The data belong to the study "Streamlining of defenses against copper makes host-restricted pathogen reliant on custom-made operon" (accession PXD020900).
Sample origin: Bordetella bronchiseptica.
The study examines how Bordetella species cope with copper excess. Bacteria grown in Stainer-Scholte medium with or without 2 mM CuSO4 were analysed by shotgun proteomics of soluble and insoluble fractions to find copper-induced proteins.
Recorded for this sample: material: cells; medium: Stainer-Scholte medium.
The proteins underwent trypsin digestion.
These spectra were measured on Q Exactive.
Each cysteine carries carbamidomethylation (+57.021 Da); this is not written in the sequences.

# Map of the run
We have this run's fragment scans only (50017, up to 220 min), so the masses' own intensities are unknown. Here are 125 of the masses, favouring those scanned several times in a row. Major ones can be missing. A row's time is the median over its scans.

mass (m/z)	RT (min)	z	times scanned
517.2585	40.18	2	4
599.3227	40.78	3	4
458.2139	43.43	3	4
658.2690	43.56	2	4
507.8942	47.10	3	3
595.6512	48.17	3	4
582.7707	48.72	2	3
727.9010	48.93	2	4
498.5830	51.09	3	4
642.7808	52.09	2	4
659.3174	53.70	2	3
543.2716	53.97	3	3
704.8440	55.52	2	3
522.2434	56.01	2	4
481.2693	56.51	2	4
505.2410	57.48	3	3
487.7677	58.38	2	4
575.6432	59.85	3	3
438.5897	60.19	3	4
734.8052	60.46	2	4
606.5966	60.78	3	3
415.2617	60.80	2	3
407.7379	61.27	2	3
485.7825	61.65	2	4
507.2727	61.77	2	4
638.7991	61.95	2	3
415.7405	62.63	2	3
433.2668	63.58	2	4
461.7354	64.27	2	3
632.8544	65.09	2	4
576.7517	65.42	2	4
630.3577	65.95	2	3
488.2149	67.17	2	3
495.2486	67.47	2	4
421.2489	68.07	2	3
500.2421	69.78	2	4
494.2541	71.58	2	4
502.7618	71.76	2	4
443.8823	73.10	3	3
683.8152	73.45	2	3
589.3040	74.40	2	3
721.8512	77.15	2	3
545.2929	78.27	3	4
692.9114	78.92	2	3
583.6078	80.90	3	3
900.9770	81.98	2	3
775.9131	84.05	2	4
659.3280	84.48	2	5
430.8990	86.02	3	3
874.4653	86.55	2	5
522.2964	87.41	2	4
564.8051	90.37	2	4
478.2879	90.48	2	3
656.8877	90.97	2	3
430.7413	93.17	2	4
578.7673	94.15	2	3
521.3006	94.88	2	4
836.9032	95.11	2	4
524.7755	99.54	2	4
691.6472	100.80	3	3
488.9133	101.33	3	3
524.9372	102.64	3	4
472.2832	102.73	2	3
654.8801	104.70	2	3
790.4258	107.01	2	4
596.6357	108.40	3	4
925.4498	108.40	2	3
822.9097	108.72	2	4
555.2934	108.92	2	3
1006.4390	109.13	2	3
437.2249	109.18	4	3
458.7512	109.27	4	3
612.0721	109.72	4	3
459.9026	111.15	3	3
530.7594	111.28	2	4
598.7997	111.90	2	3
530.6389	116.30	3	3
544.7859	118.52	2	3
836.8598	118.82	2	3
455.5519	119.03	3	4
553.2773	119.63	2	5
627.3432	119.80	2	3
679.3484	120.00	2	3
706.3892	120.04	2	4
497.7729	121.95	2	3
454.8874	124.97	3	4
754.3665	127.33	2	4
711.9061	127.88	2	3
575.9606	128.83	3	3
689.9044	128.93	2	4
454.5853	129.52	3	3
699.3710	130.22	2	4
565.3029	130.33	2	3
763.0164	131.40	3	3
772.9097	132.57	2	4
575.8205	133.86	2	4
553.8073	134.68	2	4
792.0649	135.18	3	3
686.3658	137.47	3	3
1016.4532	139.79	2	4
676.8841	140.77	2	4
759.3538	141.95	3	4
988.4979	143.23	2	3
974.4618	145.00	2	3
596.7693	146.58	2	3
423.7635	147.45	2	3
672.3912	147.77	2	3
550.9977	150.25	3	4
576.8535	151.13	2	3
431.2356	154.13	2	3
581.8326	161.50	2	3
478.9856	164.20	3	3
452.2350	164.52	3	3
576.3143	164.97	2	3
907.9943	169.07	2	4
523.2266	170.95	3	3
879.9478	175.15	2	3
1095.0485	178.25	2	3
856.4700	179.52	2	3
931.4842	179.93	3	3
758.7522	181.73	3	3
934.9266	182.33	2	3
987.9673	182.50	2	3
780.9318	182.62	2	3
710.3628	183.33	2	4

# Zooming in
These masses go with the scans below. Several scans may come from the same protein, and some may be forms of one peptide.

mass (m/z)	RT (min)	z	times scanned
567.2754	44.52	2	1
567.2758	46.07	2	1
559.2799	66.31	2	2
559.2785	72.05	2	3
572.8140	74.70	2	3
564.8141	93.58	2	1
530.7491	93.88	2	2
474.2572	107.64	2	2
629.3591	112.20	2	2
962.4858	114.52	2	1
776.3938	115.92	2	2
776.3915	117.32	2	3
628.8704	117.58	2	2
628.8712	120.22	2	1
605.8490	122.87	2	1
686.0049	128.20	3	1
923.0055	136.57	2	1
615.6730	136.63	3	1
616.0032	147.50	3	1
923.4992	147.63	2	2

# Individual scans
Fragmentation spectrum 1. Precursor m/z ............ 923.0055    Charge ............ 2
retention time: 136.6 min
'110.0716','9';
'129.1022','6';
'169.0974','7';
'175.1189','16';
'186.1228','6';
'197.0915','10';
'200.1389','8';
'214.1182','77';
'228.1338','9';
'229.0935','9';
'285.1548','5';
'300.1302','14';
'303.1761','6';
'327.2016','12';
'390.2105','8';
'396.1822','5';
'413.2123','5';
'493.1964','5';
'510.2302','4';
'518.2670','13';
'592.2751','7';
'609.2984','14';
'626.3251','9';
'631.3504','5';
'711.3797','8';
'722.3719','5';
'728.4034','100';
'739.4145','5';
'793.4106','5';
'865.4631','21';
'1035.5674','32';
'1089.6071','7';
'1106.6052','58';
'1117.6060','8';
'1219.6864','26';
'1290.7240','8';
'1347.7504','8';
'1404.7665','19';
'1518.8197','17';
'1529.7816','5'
Annotated peaks:
110.0716  immonium H
175.1189  y1
186.1228  a2
197.0915  b2-NH3
200.1389  internal-NI-CO
214.1182  b2
228.1338  internal-NI
229.0935  internal-NGG
285.1548  internal-ING
300.1302  internal-NGGA
303.1761  y3
327.2016  b3
390.2105  y4
518.2670  y6
609.2984  b7-NH3
626.3251  b7
631.3504  y7
711.3797  y8-NH3
728.4034  y8
739.4145  b8
865.4631  y9
1035.5674  y11
1089.6071  a12
1106.6052  y12
1117.6060  b12
1219.6864  y13
1290.7240  y14
1347.7504  y15
1404.7665  y16
1518.8197  y17
Best match: VNINGGAIALGHPLGASGAR (confidence 99%)

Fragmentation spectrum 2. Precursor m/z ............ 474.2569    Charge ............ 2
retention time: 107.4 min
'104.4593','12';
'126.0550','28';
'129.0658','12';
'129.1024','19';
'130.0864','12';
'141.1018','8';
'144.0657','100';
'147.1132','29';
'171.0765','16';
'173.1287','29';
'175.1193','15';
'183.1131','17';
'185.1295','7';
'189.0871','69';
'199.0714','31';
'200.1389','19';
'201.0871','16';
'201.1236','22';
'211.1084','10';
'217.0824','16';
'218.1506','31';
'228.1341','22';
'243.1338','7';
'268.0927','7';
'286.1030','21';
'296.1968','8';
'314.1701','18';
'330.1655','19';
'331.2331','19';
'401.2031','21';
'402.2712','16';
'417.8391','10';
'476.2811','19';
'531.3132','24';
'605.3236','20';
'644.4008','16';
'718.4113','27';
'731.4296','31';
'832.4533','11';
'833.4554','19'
Annotated peaks:
129.1024  y1-H2O
130.0864  y1-NH3
147.1132  y1
189.0871  a2
199.0714  b2-H2O
200.1389  y2-H2O
201.1236  y2-NH3
217.0824  b2
218.1506  y2
286.1030  b3-H2O
314.1701  internal-LEA
330.1655  internal-SLE
331.2331  y3
401.2031  internal-SLEA
402.2712  y4
531.3132  y5
644.4008  y6
731.4296  y7
Best match: DTSLEALAK (confidence 99%)
Further peaks fit a co-eluting peptide: INIELSTR, charge 2, m/z 473.27; its peaks: y1 175.1193, b2 228.1341, y4 476.2811, y5 605.3236, y6 718.4113, y7 832.4533

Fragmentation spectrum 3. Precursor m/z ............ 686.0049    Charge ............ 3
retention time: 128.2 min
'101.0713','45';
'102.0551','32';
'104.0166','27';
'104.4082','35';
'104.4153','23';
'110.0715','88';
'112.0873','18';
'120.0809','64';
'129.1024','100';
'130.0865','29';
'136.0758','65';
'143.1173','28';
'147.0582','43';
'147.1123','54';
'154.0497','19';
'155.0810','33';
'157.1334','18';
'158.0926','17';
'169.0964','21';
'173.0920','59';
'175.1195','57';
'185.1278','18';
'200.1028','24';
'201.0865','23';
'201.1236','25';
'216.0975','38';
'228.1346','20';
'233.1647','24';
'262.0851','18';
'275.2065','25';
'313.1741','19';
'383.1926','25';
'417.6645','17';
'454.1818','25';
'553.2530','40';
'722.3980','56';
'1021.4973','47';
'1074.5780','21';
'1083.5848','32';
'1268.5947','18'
Annotated peaks:
102.0551  immonium E
110.0715  immonium H
112.0873  immonium R-NH3
158.0926  y1-NH3
175.1195  y1
313.1741  y5 2+
383.1926  internal-PAVD
454.1818  b4
553.2530  b5
722.3980  y6
1021.4973  y9
Best match: MNAHVPAVDVPSDPHELAR isolated at M+1 (confidence 85%)

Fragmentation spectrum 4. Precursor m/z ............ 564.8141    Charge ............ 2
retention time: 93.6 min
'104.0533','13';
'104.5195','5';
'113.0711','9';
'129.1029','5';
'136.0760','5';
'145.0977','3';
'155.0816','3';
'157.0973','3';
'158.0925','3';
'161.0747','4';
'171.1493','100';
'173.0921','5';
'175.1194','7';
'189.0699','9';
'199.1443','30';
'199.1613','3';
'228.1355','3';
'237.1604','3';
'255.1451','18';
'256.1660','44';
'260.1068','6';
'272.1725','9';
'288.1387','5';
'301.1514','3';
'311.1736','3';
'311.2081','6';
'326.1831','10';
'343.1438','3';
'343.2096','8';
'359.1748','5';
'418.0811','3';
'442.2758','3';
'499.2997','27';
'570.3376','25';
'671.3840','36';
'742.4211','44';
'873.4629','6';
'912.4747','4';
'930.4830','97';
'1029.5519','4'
Annotated peaks:
104.0533  immonium M
129.1029  internal-VG-CO
145.0977  internal-AT-CO
155.0816  internal-AT-H2O
157.0973  internal-VG
158.0925  y1-NH3
161.0747  internal-GM-CO
171.1493  a2
173.0921  internal-AT
175.1194  y1
189.0699  internal-GM
199.1443  b2
228.1355  internal-AGV
255.1451  y2-NH3
256.1660  b3
260.1068  internal-GMA
272.1725  y2
288.1387  internal-VGM
301.1514  internal-ATAG
326.1831  y3-NH3
343.2096  y3
359.1748  internal-VGMA
442.2758  y4
499.2997  y5
570.3376  y6
671.3840  y7
742.4211  y8
873.4629  y9
912.4747  y10-H2O
930.4830  y10
1029.5519  y11
Best match: VVGMATAGVAPR (confidence 99%)

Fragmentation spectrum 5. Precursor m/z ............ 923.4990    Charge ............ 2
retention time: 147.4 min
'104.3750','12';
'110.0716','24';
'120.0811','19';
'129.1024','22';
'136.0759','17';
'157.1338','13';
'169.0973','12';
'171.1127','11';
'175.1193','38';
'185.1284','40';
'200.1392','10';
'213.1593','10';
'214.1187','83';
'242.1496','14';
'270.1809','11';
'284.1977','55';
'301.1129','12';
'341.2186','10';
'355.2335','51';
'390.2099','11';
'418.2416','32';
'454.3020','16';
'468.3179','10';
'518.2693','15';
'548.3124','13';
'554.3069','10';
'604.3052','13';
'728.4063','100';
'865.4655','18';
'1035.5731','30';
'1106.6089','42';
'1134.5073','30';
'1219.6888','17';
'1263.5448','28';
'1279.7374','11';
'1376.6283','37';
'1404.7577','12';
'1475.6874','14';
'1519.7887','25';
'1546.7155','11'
Against scan 1, the neutral mass is about 0.99 Da heavier. The peaks in common include that scan's y1, y4, y6, y8, y9, y11, y12 and y13. Shifted by that mass: scan 1's y17 to 1519.7887.
Annotated peaks:
110.0716  immonium H
157.1338  internal-AI-CO
171.1127  internal-LG
175.1193  y1
185.1284  internal-AI
214.1187  b2
242.1496  internal-GAI
301.1129  internal-N(deam)GGA
355.2335  internal-IALG
390.2099  y4
518.2693  y6
728.4063  y8
865.4655  y9
1035.5731  y11
1106.6089  y12
1219.6888  y13
1519.7887  y17
Best match: VNIN(deam)GGAIALGHPLGASGAR (confidence 98%)

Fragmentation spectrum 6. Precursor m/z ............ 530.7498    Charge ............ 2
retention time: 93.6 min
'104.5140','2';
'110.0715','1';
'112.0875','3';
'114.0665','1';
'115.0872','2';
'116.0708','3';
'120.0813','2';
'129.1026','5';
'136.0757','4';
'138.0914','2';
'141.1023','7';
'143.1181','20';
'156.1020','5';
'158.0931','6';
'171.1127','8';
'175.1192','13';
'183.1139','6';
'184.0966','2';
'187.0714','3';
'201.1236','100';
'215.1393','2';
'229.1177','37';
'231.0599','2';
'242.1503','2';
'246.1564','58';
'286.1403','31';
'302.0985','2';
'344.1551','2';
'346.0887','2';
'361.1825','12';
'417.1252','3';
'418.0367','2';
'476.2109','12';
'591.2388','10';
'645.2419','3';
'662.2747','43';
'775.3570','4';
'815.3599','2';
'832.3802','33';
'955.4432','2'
Annotated peaks:
112.0875  immonium R-NH3
143.1181  internal-LG-CO
158.0931  y1-NH3
171.1127  internal-LG
175.1192  y1
187.0714  internal-AD
201.1236  a2
229.1177  b2
231.0599  internal-DD
242.1503  internal-GIA
246.1564  y2
286.1403  b3
302.0985  internal-ADD
344.1551  y3-NH3
346.0887  internal-DDD
361.1825  y3
417.1252  internal-ADDD
476.2109  y4
591.2388  y5
645.2419  y6-NH3
662.2747  y6
775.3570  y7
815.3599  y8-NH3
832.3802  y8
Best match: DLGIADDDAR (confidence 99%)

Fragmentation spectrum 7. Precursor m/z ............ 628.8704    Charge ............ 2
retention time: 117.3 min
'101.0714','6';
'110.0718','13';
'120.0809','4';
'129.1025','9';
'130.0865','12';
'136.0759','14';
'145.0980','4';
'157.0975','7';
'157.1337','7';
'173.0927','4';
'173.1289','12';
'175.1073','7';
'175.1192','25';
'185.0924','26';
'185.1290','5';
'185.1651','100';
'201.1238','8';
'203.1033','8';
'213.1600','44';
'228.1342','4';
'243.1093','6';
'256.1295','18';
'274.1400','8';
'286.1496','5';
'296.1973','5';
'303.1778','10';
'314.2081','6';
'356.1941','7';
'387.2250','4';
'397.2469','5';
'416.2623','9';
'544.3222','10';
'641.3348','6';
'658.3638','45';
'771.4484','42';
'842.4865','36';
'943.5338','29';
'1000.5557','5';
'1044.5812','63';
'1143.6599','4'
Annotated peaks:
101.0714  immonium Q
145.0980  internal-TA-CO
157.1337  internal-AI-CO
173.0927  internal-TA
173.1289  internal-VT-CO
175.1073  internal-TT-CO
175.1192  y1
185.0924  internal-TT-H2O
185.1290  internal-AI
185.1651  a2
201.1238  internal-VT
203.1033  internal-TT
213.1600  b2
228.1342  internal-IN
243.1093  internal-NQ
256.1295  internal-TTA-H2O
274.1400  internal-TTA
286.1496  y2-NH3
296.1973  b3-H2O
303.1778  y2
314.2081  b3
356.1941  internal-INQ
387.2250  internal-TTAI
397.2469  b4-H2O
416.2623  y3
544.3222  y4
641.3348  y5-NH3
658.3638  y5
771.4484  y6
842.4865  y7
943.5338  y8
1044.5812  y9
1143.6599  y10
Best match: LVTTAINQLQR (confidence 99%)

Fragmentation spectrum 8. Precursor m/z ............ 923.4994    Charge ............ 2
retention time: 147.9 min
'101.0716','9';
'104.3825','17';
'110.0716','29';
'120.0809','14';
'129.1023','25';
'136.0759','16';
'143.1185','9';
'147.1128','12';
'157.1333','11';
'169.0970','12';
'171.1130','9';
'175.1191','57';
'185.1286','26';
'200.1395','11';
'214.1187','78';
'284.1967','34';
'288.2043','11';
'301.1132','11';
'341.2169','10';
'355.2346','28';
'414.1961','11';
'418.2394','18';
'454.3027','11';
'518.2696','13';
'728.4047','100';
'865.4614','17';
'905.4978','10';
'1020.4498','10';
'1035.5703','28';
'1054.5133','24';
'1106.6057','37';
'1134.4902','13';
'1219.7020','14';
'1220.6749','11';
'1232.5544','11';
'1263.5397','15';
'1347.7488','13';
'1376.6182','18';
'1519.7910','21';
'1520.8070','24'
The same precursor as scan 5. Shared peaks include that scan's b2, y1, y6, y8, y9, y11, y12 and y17.
Annotated peaks:
110.0716  immonium H
143.1185  internal-LG-CO
157.1333  internal-AI-CO
171.1130  internal-LG
175.1191  y1
185.1286  internal-AI
214.1187  b2
301.1132  internal-N(deam)GGA
355.2346  internal-IALG
518.2696  y6
728.4047  y8
865.4614  y9
1035.5703  y11
1106.6057  y12
1347.7488  y15
1519.7910  y17
1520.8070  y17 13C
Best match: VNIN(deam)GGAIALGHPLGASGAR (confidence 90%)

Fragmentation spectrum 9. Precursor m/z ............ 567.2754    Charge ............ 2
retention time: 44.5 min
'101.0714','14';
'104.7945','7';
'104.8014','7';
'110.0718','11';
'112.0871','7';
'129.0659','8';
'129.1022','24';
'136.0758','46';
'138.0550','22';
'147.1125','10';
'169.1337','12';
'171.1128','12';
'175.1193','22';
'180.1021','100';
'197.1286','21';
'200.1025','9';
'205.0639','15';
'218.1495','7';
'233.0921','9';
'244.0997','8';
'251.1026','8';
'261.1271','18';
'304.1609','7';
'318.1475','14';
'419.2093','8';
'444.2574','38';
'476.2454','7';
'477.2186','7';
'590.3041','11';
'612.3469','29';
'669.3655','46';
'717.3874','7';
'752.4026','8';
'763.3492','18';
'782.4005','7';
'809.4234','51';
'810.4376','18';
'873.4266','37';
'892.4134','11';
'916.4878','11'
Annotated peaks:
112.0871  immonium R-NH3
175.1193  y1
197.1286  b2-CH4SO
261.1271  b2
318.1475  b3
444.2574  y4
612.3469  y6
669.3655  y7
752.4026  y8-CH4SO
809.4234  y9-CH4SO
873.4266  y9
Best match: IM(ox)GM(ox)GPAPATR (confidence 99%)

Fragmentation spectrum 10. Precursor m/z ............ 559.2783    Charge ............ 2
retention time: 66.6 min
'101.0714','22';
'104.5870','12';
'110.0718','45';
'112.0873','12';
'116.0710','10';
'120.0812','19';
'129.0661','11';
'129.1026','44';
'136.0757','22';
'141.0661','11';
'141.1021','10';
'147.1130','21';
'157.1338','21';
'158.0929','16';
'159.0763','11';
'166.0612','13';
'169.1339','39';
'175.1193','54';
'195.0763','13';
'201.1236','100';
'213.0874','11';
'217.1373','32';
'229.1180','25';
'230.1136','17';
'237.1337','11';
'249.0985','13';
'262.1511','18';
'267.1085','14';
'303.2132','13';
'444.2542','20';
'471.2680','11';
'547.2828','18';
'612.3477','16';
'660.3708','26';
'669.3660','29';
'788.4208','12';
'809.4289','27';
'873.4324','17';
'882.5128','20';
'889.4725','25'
Compared with scan 9, this peptide measures about 15.99 Da lighter. Recurring here: scan 9's y1, y4, y6, y7 and y9.
Annotated peaks:
112.0873  immonium R-NH3
158.0929  y1-NH3
175.1193  y1
217.1373  a2
444.2542  y4
612.3477  y6
669.3660  y7
809.4289  y9-CH4SO
873.4324  y9
Best match: IMGM(ox)GPAPATR (confidence 98%)

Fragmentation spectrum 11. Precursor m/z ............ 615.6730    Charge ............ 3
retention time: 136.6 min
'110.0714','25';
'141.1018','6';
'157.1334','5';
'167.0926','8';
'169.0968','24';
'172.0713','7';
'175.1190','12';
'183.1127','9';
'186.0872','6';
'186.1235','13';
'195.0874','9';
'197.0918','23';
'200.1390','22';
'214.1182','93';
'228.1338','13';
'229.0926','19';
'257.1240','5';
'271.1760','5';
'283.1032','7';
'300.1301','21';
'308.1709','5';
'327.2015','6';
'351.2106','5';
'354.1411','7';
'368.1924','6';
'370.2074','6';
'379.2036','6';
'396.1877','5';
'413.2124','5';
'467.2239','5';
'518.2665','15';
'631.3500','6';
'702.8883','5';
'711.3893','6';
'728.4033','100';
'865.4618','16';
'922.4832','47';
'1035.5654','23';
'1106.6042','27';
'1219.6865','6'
The same neutral mass as scan 1, in a different charge state and at about the same time. The peaks in common include scan 1's y1, y6, y7, y8, y9, y11, y12 and y13.
Annotated peaks:
110.0714  immonium H
167.0926  internal-GH-CO
172.0713  internal-NG
175.1190  y1
186.0872  internal-GGA
186.1235  a2
195.0874  internal-GH
197.0918  b2-NH3
200.1390  internal-NI-CO
214.1182  b2
228.1338  internal-NI
229.0926  internal-NGG
300.1301  internal-NGGA
308.1709  internal-LGH
327.2015  b3
518.2665  y6
631.3500  y7
702.8883  y16 2+
728.4033  y8
865.4618  y9
922.4832  y10
1035.5654  y11
1106.6042  y12
1219.6865  y13
Best match: VNINGGAIALGHPLGASGAR (confidence 99%)

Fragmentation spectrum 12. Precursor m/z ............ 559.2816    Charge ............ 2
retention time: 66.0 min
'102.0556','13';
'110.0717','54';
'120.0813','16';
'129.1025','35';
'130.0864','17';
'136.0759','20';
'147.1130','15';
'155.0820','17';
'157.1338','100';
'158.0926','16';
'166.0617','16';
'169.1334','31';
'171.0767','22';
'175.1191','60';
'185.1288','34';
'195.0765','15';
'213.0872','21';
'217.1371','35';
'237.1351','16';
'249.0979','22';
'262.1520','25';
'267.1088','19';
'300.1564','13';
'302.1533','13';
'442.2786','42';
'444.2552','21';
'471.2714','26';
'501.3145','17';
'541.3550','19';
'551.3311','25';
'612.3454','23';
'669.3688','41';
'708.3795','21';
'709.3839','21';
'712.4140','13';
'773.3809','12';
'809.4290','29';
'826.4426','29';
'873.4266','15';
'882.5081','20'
Same precursor as scan 10. The peaks in common include that scan's y1, y4, y6, y7 and y9.
Annotated peaks:
158.0926  y1-NH3
175.1191  y1
217.1371  a2
302.1533  b3
444.2552  y4
612.3454  y6
669.3688  y7
809.4290  y9-CH4SO
873.4266  y9
Best match: IMGM(ox)GPAPATR (confidence 90%)

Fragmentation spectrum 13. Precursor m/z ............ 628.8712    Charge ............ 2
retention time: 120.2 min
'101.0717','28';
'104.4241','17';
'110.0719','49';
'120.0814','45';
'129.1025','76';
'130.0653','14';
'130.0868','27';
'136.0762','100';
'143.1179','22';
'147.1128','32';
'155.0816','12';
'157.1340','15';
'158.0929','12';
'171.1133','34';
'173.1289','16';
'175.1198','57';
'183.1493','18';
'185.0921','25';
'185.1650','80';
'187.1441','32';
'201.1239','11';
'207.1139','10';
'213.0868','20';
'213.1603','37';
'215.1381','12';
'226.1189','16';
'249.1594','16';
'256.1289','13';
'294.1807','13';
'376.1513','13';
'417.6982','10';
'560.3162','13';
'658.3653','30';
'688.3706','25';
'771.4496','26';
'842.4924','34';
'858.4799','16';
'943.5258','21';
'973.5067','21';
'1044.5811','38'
Same precursor as scan 7, but 3 min later. Recurring here: scan 7's b2, y1, y5, y6, y7, y8 and y9.
Annotated peaks:
101.0717  immonium Q
158.0929  y1-NH3
175.1198  y1
185.1650  a2
213.1603  b2
658.3653  y5
771.4496  y6
842.4924  y7
943.5258  y8
1044.5811  y9
Best match: LVTTAINQLQR (confidence 99%)

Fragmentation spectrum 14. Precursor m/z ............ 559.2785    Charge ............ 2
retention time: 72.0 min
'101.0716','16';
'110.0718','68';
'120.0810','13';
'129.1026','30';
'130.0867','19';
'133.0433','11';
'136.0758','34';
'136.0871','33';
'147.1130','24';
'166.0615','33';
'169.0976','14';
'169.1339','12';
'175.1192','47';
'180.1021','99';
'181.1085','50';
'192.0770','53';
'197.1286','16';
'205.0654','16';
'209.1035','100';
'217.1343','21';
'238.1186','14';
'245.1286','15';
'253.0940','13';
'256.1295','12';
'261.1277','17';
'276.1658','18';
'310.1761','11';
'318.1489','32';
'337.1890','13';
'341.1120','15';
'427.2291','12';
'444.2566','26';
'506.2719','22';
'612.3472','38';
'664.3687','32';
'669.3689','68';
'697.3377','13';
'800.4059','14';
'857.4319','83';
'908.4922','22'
The same precursor as scan 10, but 5 min later. A modification may sit on another residue here, which would move the fragments between the two sites. Recurring here: scan 10's y1, y4, y6 and y7.
Annotated peaks:
175.1192  y1
197.1286  b2-CH4SO
261.1277  b2
276.1658  y2
318.1489  b3
337.1890  internal-PAPA
427.2291  y4-NH3
444.2566  y4
612.3472  y6
669.3689  y7
800.4059  y8
857.4319  y9
Best match: IM(ox)GMGPAPATR (confidence 99%)

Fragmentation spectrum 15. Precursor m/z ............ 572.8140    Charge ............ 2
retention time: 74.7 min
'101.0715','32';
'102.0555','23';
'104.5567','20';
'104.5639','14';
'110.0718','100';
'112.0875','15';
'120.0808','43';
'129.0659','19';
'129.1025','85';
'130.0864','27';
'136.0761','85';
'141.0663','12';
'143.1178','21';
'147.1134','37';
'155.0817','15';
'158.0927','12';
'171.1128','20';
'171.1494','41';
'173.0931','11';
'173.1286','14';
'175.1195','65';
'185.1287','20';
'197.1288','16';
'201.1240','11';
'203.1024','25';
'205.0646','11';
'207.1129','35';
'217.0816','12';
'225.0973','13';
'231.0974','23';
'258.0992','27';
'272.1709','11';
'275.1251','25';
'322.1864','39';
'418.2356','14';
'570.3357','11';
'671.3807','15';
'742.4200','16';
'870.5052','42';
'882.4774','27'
Against scan 4, this peptide measures about 16.00 Da heavier. Shared peaks include scan 4's y1, y2, y6, y7 and y8.
Annotated peaks:
112.0875  immonium R-NH3
158.0927  y1-NH3
171.1494  a2
175.1195  y1
272.1709  y2
570.3357  y6
671.3807  y7
742.4200  y8
882.4774  y10-CH4SO
Best match: VVGM(ox)ATAGVAPR (confidence 90%)

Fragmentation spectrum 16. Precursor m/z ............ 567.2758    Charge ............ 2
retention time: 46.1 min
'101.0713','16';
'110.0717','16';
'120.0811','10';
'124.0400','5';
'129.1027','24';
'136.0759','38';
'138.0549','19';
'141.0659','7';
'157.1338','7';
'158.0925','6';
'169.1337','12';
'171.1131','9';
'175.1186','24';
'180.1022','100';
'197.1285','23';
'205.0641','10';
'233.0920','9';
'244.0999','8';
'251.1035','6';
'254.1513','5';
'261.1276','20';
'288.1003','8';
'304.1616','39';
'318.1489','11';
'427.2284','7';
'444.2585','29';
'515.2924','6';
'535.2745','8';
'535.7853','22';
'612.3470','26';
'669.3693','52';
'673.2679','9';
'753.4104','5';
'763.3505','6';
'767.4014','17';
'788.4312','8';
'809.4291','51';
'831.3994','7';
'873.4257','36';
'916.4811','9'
The same precursor as scan 9, but 2 min later. Shared peaks include that scan's b2, b3, y1, y4, y6, y7 and y9.
Annotated peaks:
158.0925  y1-NH3
175.1186  y1
197.1285  b2-CH4SO
254.1513  b3-CH4SO
261.1276  b2
318.1489  b3
427.2284  y4-NH3
444.2585  y4
515.2924  y5
535.2745  parent-CH4SO 2+
612.3470  y6
669.3693  y7
809.4291  y9-CH4SO
873.4257  y9
Best match: IM(ox)GM(ox)GPAPATR (confidence 99%)

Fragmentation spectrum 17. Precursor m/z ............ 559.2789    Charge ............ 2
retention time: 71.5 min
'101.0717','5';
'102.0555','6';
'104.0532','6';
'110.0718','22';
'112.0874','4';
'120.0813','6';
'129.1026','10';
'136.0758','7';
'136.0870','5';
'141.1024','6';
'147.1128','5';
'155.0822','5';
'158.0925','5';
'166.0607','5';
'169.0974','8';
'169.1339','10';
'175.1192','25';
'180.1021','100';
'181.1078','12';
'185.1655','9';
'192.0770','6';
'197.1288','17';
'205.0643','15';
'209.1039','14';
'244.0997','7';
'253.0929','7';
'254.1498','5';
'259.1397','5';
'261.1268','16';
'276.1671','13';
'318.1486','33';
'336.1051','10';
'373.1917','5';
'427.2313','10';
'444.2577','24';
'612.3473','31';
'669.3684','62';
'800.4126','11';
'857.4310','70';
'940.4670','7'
Same precursor as scan 14. Shared peaks include that scan's b3, y1, y2, y4, y6, y7, y8 and y9.
Annotated peaks:
104.0532  immonium M
112.0874  immonium R-NH3
141.1024  internal-PA-CO
155.0822  internal-GP
158.0925  y1-NH3
169.0974  internal-PA
175.1192  y1
197.1288  b2-CH4SO
205.0643  internal-M(ox)G
254.1498  b3-CH4SO
259.1397  y2-NH3
261.1268  b2
276.1671  y2
318.1486  b3
336.1051  internal-M(ox)GM
427.2313  y4-NH3
444.2577  y4
612.3473  y6
669.3684  y7
800.4126  y8
857.4310  y9
940.4670  y10-CH4SO
Best match: IM(ox)GMGPAPATR (confidence 99%)

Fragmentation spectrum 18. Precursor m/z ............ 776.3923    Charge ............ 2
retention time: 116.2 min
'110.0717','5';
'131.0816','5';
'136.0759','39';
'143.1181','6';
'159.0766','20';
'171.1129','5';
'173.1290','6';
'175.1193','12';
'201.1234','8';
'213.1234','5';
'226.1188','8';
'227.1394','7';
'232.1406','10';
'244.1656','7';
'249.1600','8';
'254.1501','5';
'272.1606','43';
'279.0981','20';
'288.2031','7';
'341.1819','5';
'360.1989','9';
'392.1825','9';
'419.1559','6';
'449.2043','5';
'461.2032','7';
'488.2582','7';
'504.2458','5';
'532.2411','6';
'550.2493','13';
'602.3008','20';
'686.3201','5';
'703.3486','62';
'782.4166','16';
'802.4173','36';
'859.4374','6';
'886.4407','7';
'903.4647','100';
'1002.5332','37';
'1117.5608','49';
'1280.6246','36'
Annotated peaks:
131.0816  a2
136.0759  immonium Y
143.1181  internal-GI-CO
159.0766  b2
171.1129  internal-GI
173.1290  internal-VT-CO
175.1193  y1
201.1234  internal-VT
232.1406  y2
244.1656  a3
254.1501  b3-H2O
272.1606  b3
279.0981  internal-YD
360.1989  y3
392.1825  internal-IYD
449.2043  internal-GIYD
488.2582  y4
532.2411  b5-H2O
550.2493  b5
602.3008  y5
686.3201  y6-NH3
703.3486  y6
802.4173  y7
886.4407  y8-NH3
903.4647  y8
1002.5332  y9
1117.5608  y10
1280.6246  y11
Best match: TGIYDVTVTNQQGR (confidence 99%)

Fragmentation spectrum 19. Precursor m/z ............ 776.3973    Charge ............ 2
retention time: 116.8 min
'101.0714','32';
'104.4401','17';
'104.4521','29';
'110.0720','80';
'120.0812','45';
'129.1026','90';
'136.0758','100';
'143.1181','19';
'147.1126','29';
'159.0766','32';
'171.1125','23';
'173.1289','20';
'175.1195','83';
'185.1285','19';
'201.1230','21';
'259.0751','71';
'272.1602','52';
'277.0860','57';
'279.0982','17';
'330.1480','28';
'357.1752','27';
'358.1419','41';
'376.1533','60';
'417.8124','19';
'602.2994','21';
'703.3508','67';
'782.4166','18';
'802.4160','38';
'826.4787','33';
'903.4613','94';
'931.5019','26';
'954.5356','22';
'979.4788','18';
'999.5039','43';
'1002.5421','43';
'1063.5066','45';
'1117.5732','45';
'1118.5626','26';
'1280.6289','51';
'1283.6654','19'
Same precursor as scan 18. The peaks in common include that scan's y1, y5, y6, y7, y8, y9, y10 and y11.
Annotated peaks:
101.0714  immonium Q
136.0758  immonium Y
159.0766  b2
175.1195  y1
272.1602  b3
602.2994  y5
703.3508  y6
802.4160  y7
903.4613  y8
1002.5421  y9
1117.5732  y10
1280.6289  y11
Best match: TGIYDVTVTNQQGR (confidence 90%)

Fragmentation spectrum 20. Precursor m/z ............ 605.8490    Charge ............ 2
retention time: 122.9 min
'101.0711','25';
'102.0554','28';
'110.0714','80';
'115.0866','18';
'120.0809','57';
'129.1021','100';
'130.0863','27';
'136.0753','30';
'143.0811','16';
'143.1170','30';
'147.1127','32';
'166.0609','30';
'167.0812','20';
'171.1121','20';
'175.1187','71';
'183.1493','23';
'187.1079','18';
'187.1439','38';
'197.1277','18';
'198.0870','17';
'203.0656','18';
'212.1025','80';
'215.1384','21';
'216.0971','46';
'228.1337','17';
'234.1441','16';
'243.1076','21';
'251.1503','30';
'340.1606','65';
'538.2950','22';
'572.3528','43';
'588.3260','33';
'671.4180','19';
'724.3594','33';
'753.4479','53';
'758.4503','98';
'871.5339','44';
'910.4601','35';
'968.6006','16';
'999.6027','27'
Annotated peaks: -
Best match: no reliable match

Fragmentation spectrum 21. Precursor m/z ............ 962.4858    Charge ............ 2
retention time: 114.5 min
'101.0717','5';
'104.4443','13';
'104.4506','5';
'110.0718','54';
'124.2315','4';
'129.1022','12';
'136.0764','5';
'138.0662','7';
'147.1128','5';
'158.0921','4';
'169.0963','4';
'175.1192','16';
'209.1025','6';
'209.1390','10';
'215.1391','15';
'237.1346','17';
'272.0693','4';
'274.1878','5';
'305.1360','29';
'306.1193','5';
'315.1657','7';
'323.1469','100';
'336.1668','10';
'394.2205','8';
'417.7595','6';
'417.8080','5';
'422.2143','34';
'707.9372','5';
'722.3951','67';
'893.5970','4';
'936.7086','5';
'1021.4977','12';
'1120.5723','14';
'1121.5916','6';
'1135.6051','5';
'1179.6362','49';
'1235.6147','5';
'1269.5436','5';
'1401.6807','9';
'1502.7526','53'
Annotated peaks:
110.0718  immonium H
158.0921  a2
169.0963  internal-PA
175.1192  y1
209.1025  internal-AH
209.1390  internal-HV-CO
237.1346  internal-HV
305.1360  b3-H2O
306.1193  b3-NH3
323.1469  b3
394.2205  a4
422.2143  b4
722.3951  y6
1021.4977  y9
1120.5723  y10
1235.6147  y11
1502.7526  y14
Best match: NAHVPAVDVPSDPHELAR (confidence 90%)

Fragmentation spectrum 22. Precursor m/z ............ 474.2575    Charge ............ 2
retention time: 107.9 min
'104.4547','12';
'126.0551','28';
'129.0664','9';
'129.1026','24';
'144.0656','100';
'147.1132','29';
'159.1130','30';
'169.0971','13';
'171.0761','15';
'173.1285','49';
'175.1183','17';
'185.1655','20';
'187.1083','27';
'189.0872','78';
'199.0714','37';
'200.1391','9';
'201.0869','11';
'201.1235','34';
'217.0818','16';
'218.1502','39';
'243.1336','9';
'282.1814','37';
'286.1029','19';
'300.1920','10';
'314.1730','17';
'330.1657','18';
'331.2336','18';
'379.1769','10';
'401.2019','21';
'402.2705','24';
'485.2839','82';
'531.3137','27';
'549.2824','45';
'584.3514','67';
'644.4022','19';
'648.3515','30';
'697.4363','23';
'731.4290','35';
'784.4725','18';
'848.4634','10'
Same precursor as scan 2. Recurring here: scan 2's b2, y1, y2, y3, y4, y5, y6 and y7.
Annotated peaks:
129.1026  y1-H2O
147.1132  y1
189.0872  a2
199.0714  b2-H2O
200.1391  y2-H2O
201.1235  y2-NH3
217.0818  b2
218.1502  y2
286.1029  b3-H2O
314.1730  internal-LEA
330.1657  internal-SLE
331.2336  y3
401.2019  internal-SLEA
402.2705  y4
531.3137  y5
644.4022  y6
731.4290  y7
Best match: DTSLEALAK (confidence 99%)
Further peaks fit a co-eluting peptide: VSIVGIGM(ox)R, charge 2, m/z 474.27; its peaks: y1 175.1183, b2 187.1083, b3 300.1920, y3 379.1769, y5 549.2824, y6 648.3515, y8 848.4634

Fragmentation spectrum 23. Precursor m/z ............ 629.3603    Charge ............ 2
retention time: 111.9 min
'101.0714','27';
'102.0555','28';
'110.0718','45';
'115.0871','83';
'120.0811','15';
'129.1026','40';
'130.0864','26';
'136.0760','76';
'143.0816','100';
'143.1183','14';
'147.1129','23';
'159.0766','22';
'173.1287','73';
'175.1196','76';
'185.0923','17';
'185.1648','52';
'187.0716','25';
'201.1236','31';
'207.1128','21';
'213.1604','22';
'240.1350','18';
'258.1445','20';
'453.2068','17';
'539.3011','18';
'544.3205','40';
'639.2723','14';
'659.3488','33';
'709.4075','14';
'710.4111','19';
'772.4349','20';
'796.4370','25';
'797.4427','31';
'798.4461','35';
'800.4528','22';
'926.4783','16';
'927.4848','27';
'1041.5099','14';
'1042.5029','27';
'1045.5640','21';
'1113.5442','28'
Against scan 13, the neutral mass is about 0.98 Da heavier. Shared peaks include scan 13's b2 and y1. Moved by the same mass: scan 13's y5 to 659.3488, y6 to 772.4349, y9 to 1045.5640.
Annotated peaks:
101.0714  immonium Q
175.1196  y1
185.1648  a2
213.1604  b2
544.3205  y4
659.3488  y5
772.4349  y6
927.4848  y8-NH3
1045.5640  y9
Best match: LVTTAIN(deam)QLQR (confidence 95%)

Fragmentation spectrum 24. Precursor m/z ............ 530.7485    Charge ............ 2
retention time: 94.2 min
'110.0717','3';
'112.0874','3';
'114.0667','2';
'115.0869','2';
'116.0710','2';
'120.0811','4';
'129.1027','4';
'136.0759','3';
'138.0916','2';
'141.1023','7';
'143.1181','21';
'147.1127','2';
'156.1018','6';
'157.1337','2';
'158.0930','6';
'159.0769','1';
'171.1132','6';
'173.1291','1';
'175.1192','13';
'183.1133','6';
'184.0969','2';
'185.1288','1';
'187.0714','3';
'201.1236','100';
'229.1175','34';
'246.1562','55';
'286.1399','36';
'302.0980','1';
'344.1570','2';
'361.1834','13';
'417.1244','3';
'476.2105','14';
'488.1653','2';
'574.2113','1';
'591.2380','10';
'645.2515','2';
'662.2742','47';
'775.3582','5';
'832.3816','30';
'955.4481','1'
Same precursor as scan 6. Shared peaks include scan 6's y1, y2, y3, y4, y5, y6, y7 and y8.
Annotated peaks:
112.0874  immonium R-NH3
143.1181  internal-LG-CO
157.1337  internal-IA-CO
158.0930  y1-NH3
159.0769  internal-AD-CO
171.1132  internal-LG
175.1192  y1
185.1288  internal-IA
187.0714  internal-AD
201.1236  a2
229.1175  b2
246.1562  y2
286.1399  b3
302.0980  internal-ADD
344.1570  y3-NH3
361.1834  y3
417.1244  internal-ADDD
476.2105  y4
574.2113  y5-NH3
591.2380  y5
645.2515  y6-NH3
662.2742  y6
775.3582  y7
832.3816  y8
Best match: DLGIADDDAR (confidence 99%)

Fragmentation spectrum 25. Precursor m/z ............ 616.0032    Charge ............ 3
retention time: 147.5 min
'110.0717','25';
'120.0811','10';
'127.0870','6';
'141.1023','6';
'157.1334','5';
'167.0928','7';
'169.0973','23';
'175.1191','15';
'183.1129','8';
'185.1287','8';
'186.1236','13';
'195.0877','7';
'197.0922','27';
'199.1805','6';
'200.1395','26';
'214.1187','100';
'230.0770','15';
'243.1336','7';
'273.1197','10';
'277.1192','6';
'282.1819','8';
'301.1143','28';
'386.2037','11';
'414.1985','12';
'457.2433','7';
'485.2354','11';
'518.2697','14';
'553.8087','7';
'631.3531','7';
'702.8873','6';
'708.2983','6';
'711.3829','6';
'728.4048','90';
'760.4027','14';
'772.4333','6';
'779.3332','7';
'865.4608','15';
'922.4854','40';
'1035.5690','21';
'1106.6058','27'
The same neutral mass as scan 8, at another charge and at about the same time. Shared peaks include scan 8's b2, y1, y6, y8, y9, y11 and y12.
Annotated peaks:
110.0717  immonium H
157.1334  internal-AI-CO
167.0928  internal-GH-CO
175.1191  y1
185.1287  internal-AI
186.1236  a2
195.0877  internal-GH
197.0922  b2-NH3
214.1187  b2
230.0770  internal-N(deam)GG
273.1197  internal-GASG
301.1143  internal-N(deam)GGA
518.2697  y6
553.8087  y12 2+
631.3531  y7
702.8873  y16 2+
711.3829  y8-NH3
728.4048  y8
760.4027  y17 2+
865.4608  y9
922.4854  y10
1035.5690  y11
1106.6058  y12
Best match: VNIN(deam)GGAIALGHPLGASGAR (confidence 90%)

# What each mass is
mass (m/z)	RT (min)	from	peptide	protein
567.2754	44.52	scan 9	IM(ox)GM(ox)GPAPATR	Beta-ketoadipyl-CoA thiolase (A0A0H3LL38)
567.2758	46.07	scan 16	IM(ox)GM(ox)GPAPATR	Beta-ketoadipyl-CoA thiolase (A0A0H3LL38)
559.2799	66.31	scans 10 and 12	IMGM(ox)GPAPATR	Beta-ketoadipyl-CoA thiolase (A0A0H3LL38)
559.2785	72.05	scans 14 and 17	IM(ox)GMGPAPATR	Beta-ketoadipyl-CoA thiolase (A0A0H3LL38)
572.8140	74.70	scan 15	VVGM(ox)ATAGVAPR	Beta-ketoadipyl-CoA thiolase (A0A0H3LL38)
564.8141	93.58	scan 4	VVGMATAGVAPR	Beta-ketoadipyl-CoA thiolase (A0A0H3LL38)
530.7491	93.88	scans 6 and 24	DLGIADDDAR	Beta-ketoadipyl-CoA thiolase (A0A0H3LL38)
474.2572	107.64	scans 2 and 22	DTSLEALAK	Beta-ketoadipyl-CoA thiolase (A0A0H3LL38)
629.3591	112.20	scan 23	LVTTAIN(deam)QLQR	Beta-ketoadipyl-CoA thiolase (A0A0H3LL38)
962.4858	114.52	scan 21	NAHVPAVDVPSDPHELAR	paaD
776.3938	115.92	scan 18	TGIYDVTVTNQQGR	paaD
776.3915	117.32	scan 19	TGIYDVTVTNQQGR	paaD
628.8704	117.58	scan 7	LVTTAINQLQR	Beta-ketoadipyl-CoA thiolase (A0A0H3LL38)
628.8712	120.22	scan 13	LVTTAINQLQR	Beta-ketoadipyl-CoA thiolase (A0A0H3LL38)
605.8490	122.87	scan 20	not assigned	-
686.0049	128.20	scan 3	MNAHVPAVDVPSDPHELAR isolated at M+1	paaD
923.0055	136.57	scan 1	VNINGGAIALGHPLGASGAR	Beta-ketoadipyl-CoA thiolase (A0A0H3LL38)
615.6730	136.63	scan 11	VNINGGAIALGHPLGASGAR	Beta-ketoadipyl-CoA thiolase (A0A0H3LL38)
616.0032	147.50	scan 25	VNIN(deam)GGAIALGHPLGASGAR	Beta-ketoadipyl-CoA thiolase (A0A0H3LL38)
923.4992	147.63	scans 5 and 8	VNIN(deam)GGAIALGHPLGASGAR	Beta-ketoadipyl-CoA thiolase (A0A0H3LL38)

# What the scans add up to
- Scans 1, 2, 4, 5, 6, 7, 8, 9, 10, 11, 12, 13, 14, 15, 16, 17, 22, 23, 24 and 25: 6 peptides of Beta-ketoadipyl-CoA thiolase (BB2014, A0A0H3LL38). These scans cover residues 229-237, 282-304 and 336-376 of its 401 residues.
- Scans 3, 18, 19 and 21: 3 peptides of Phenylacetic acid degradation protein PaaD (paaD, A0ABR4RA10). These scans cover residues 1-19 and 120-133 of its 156 residues.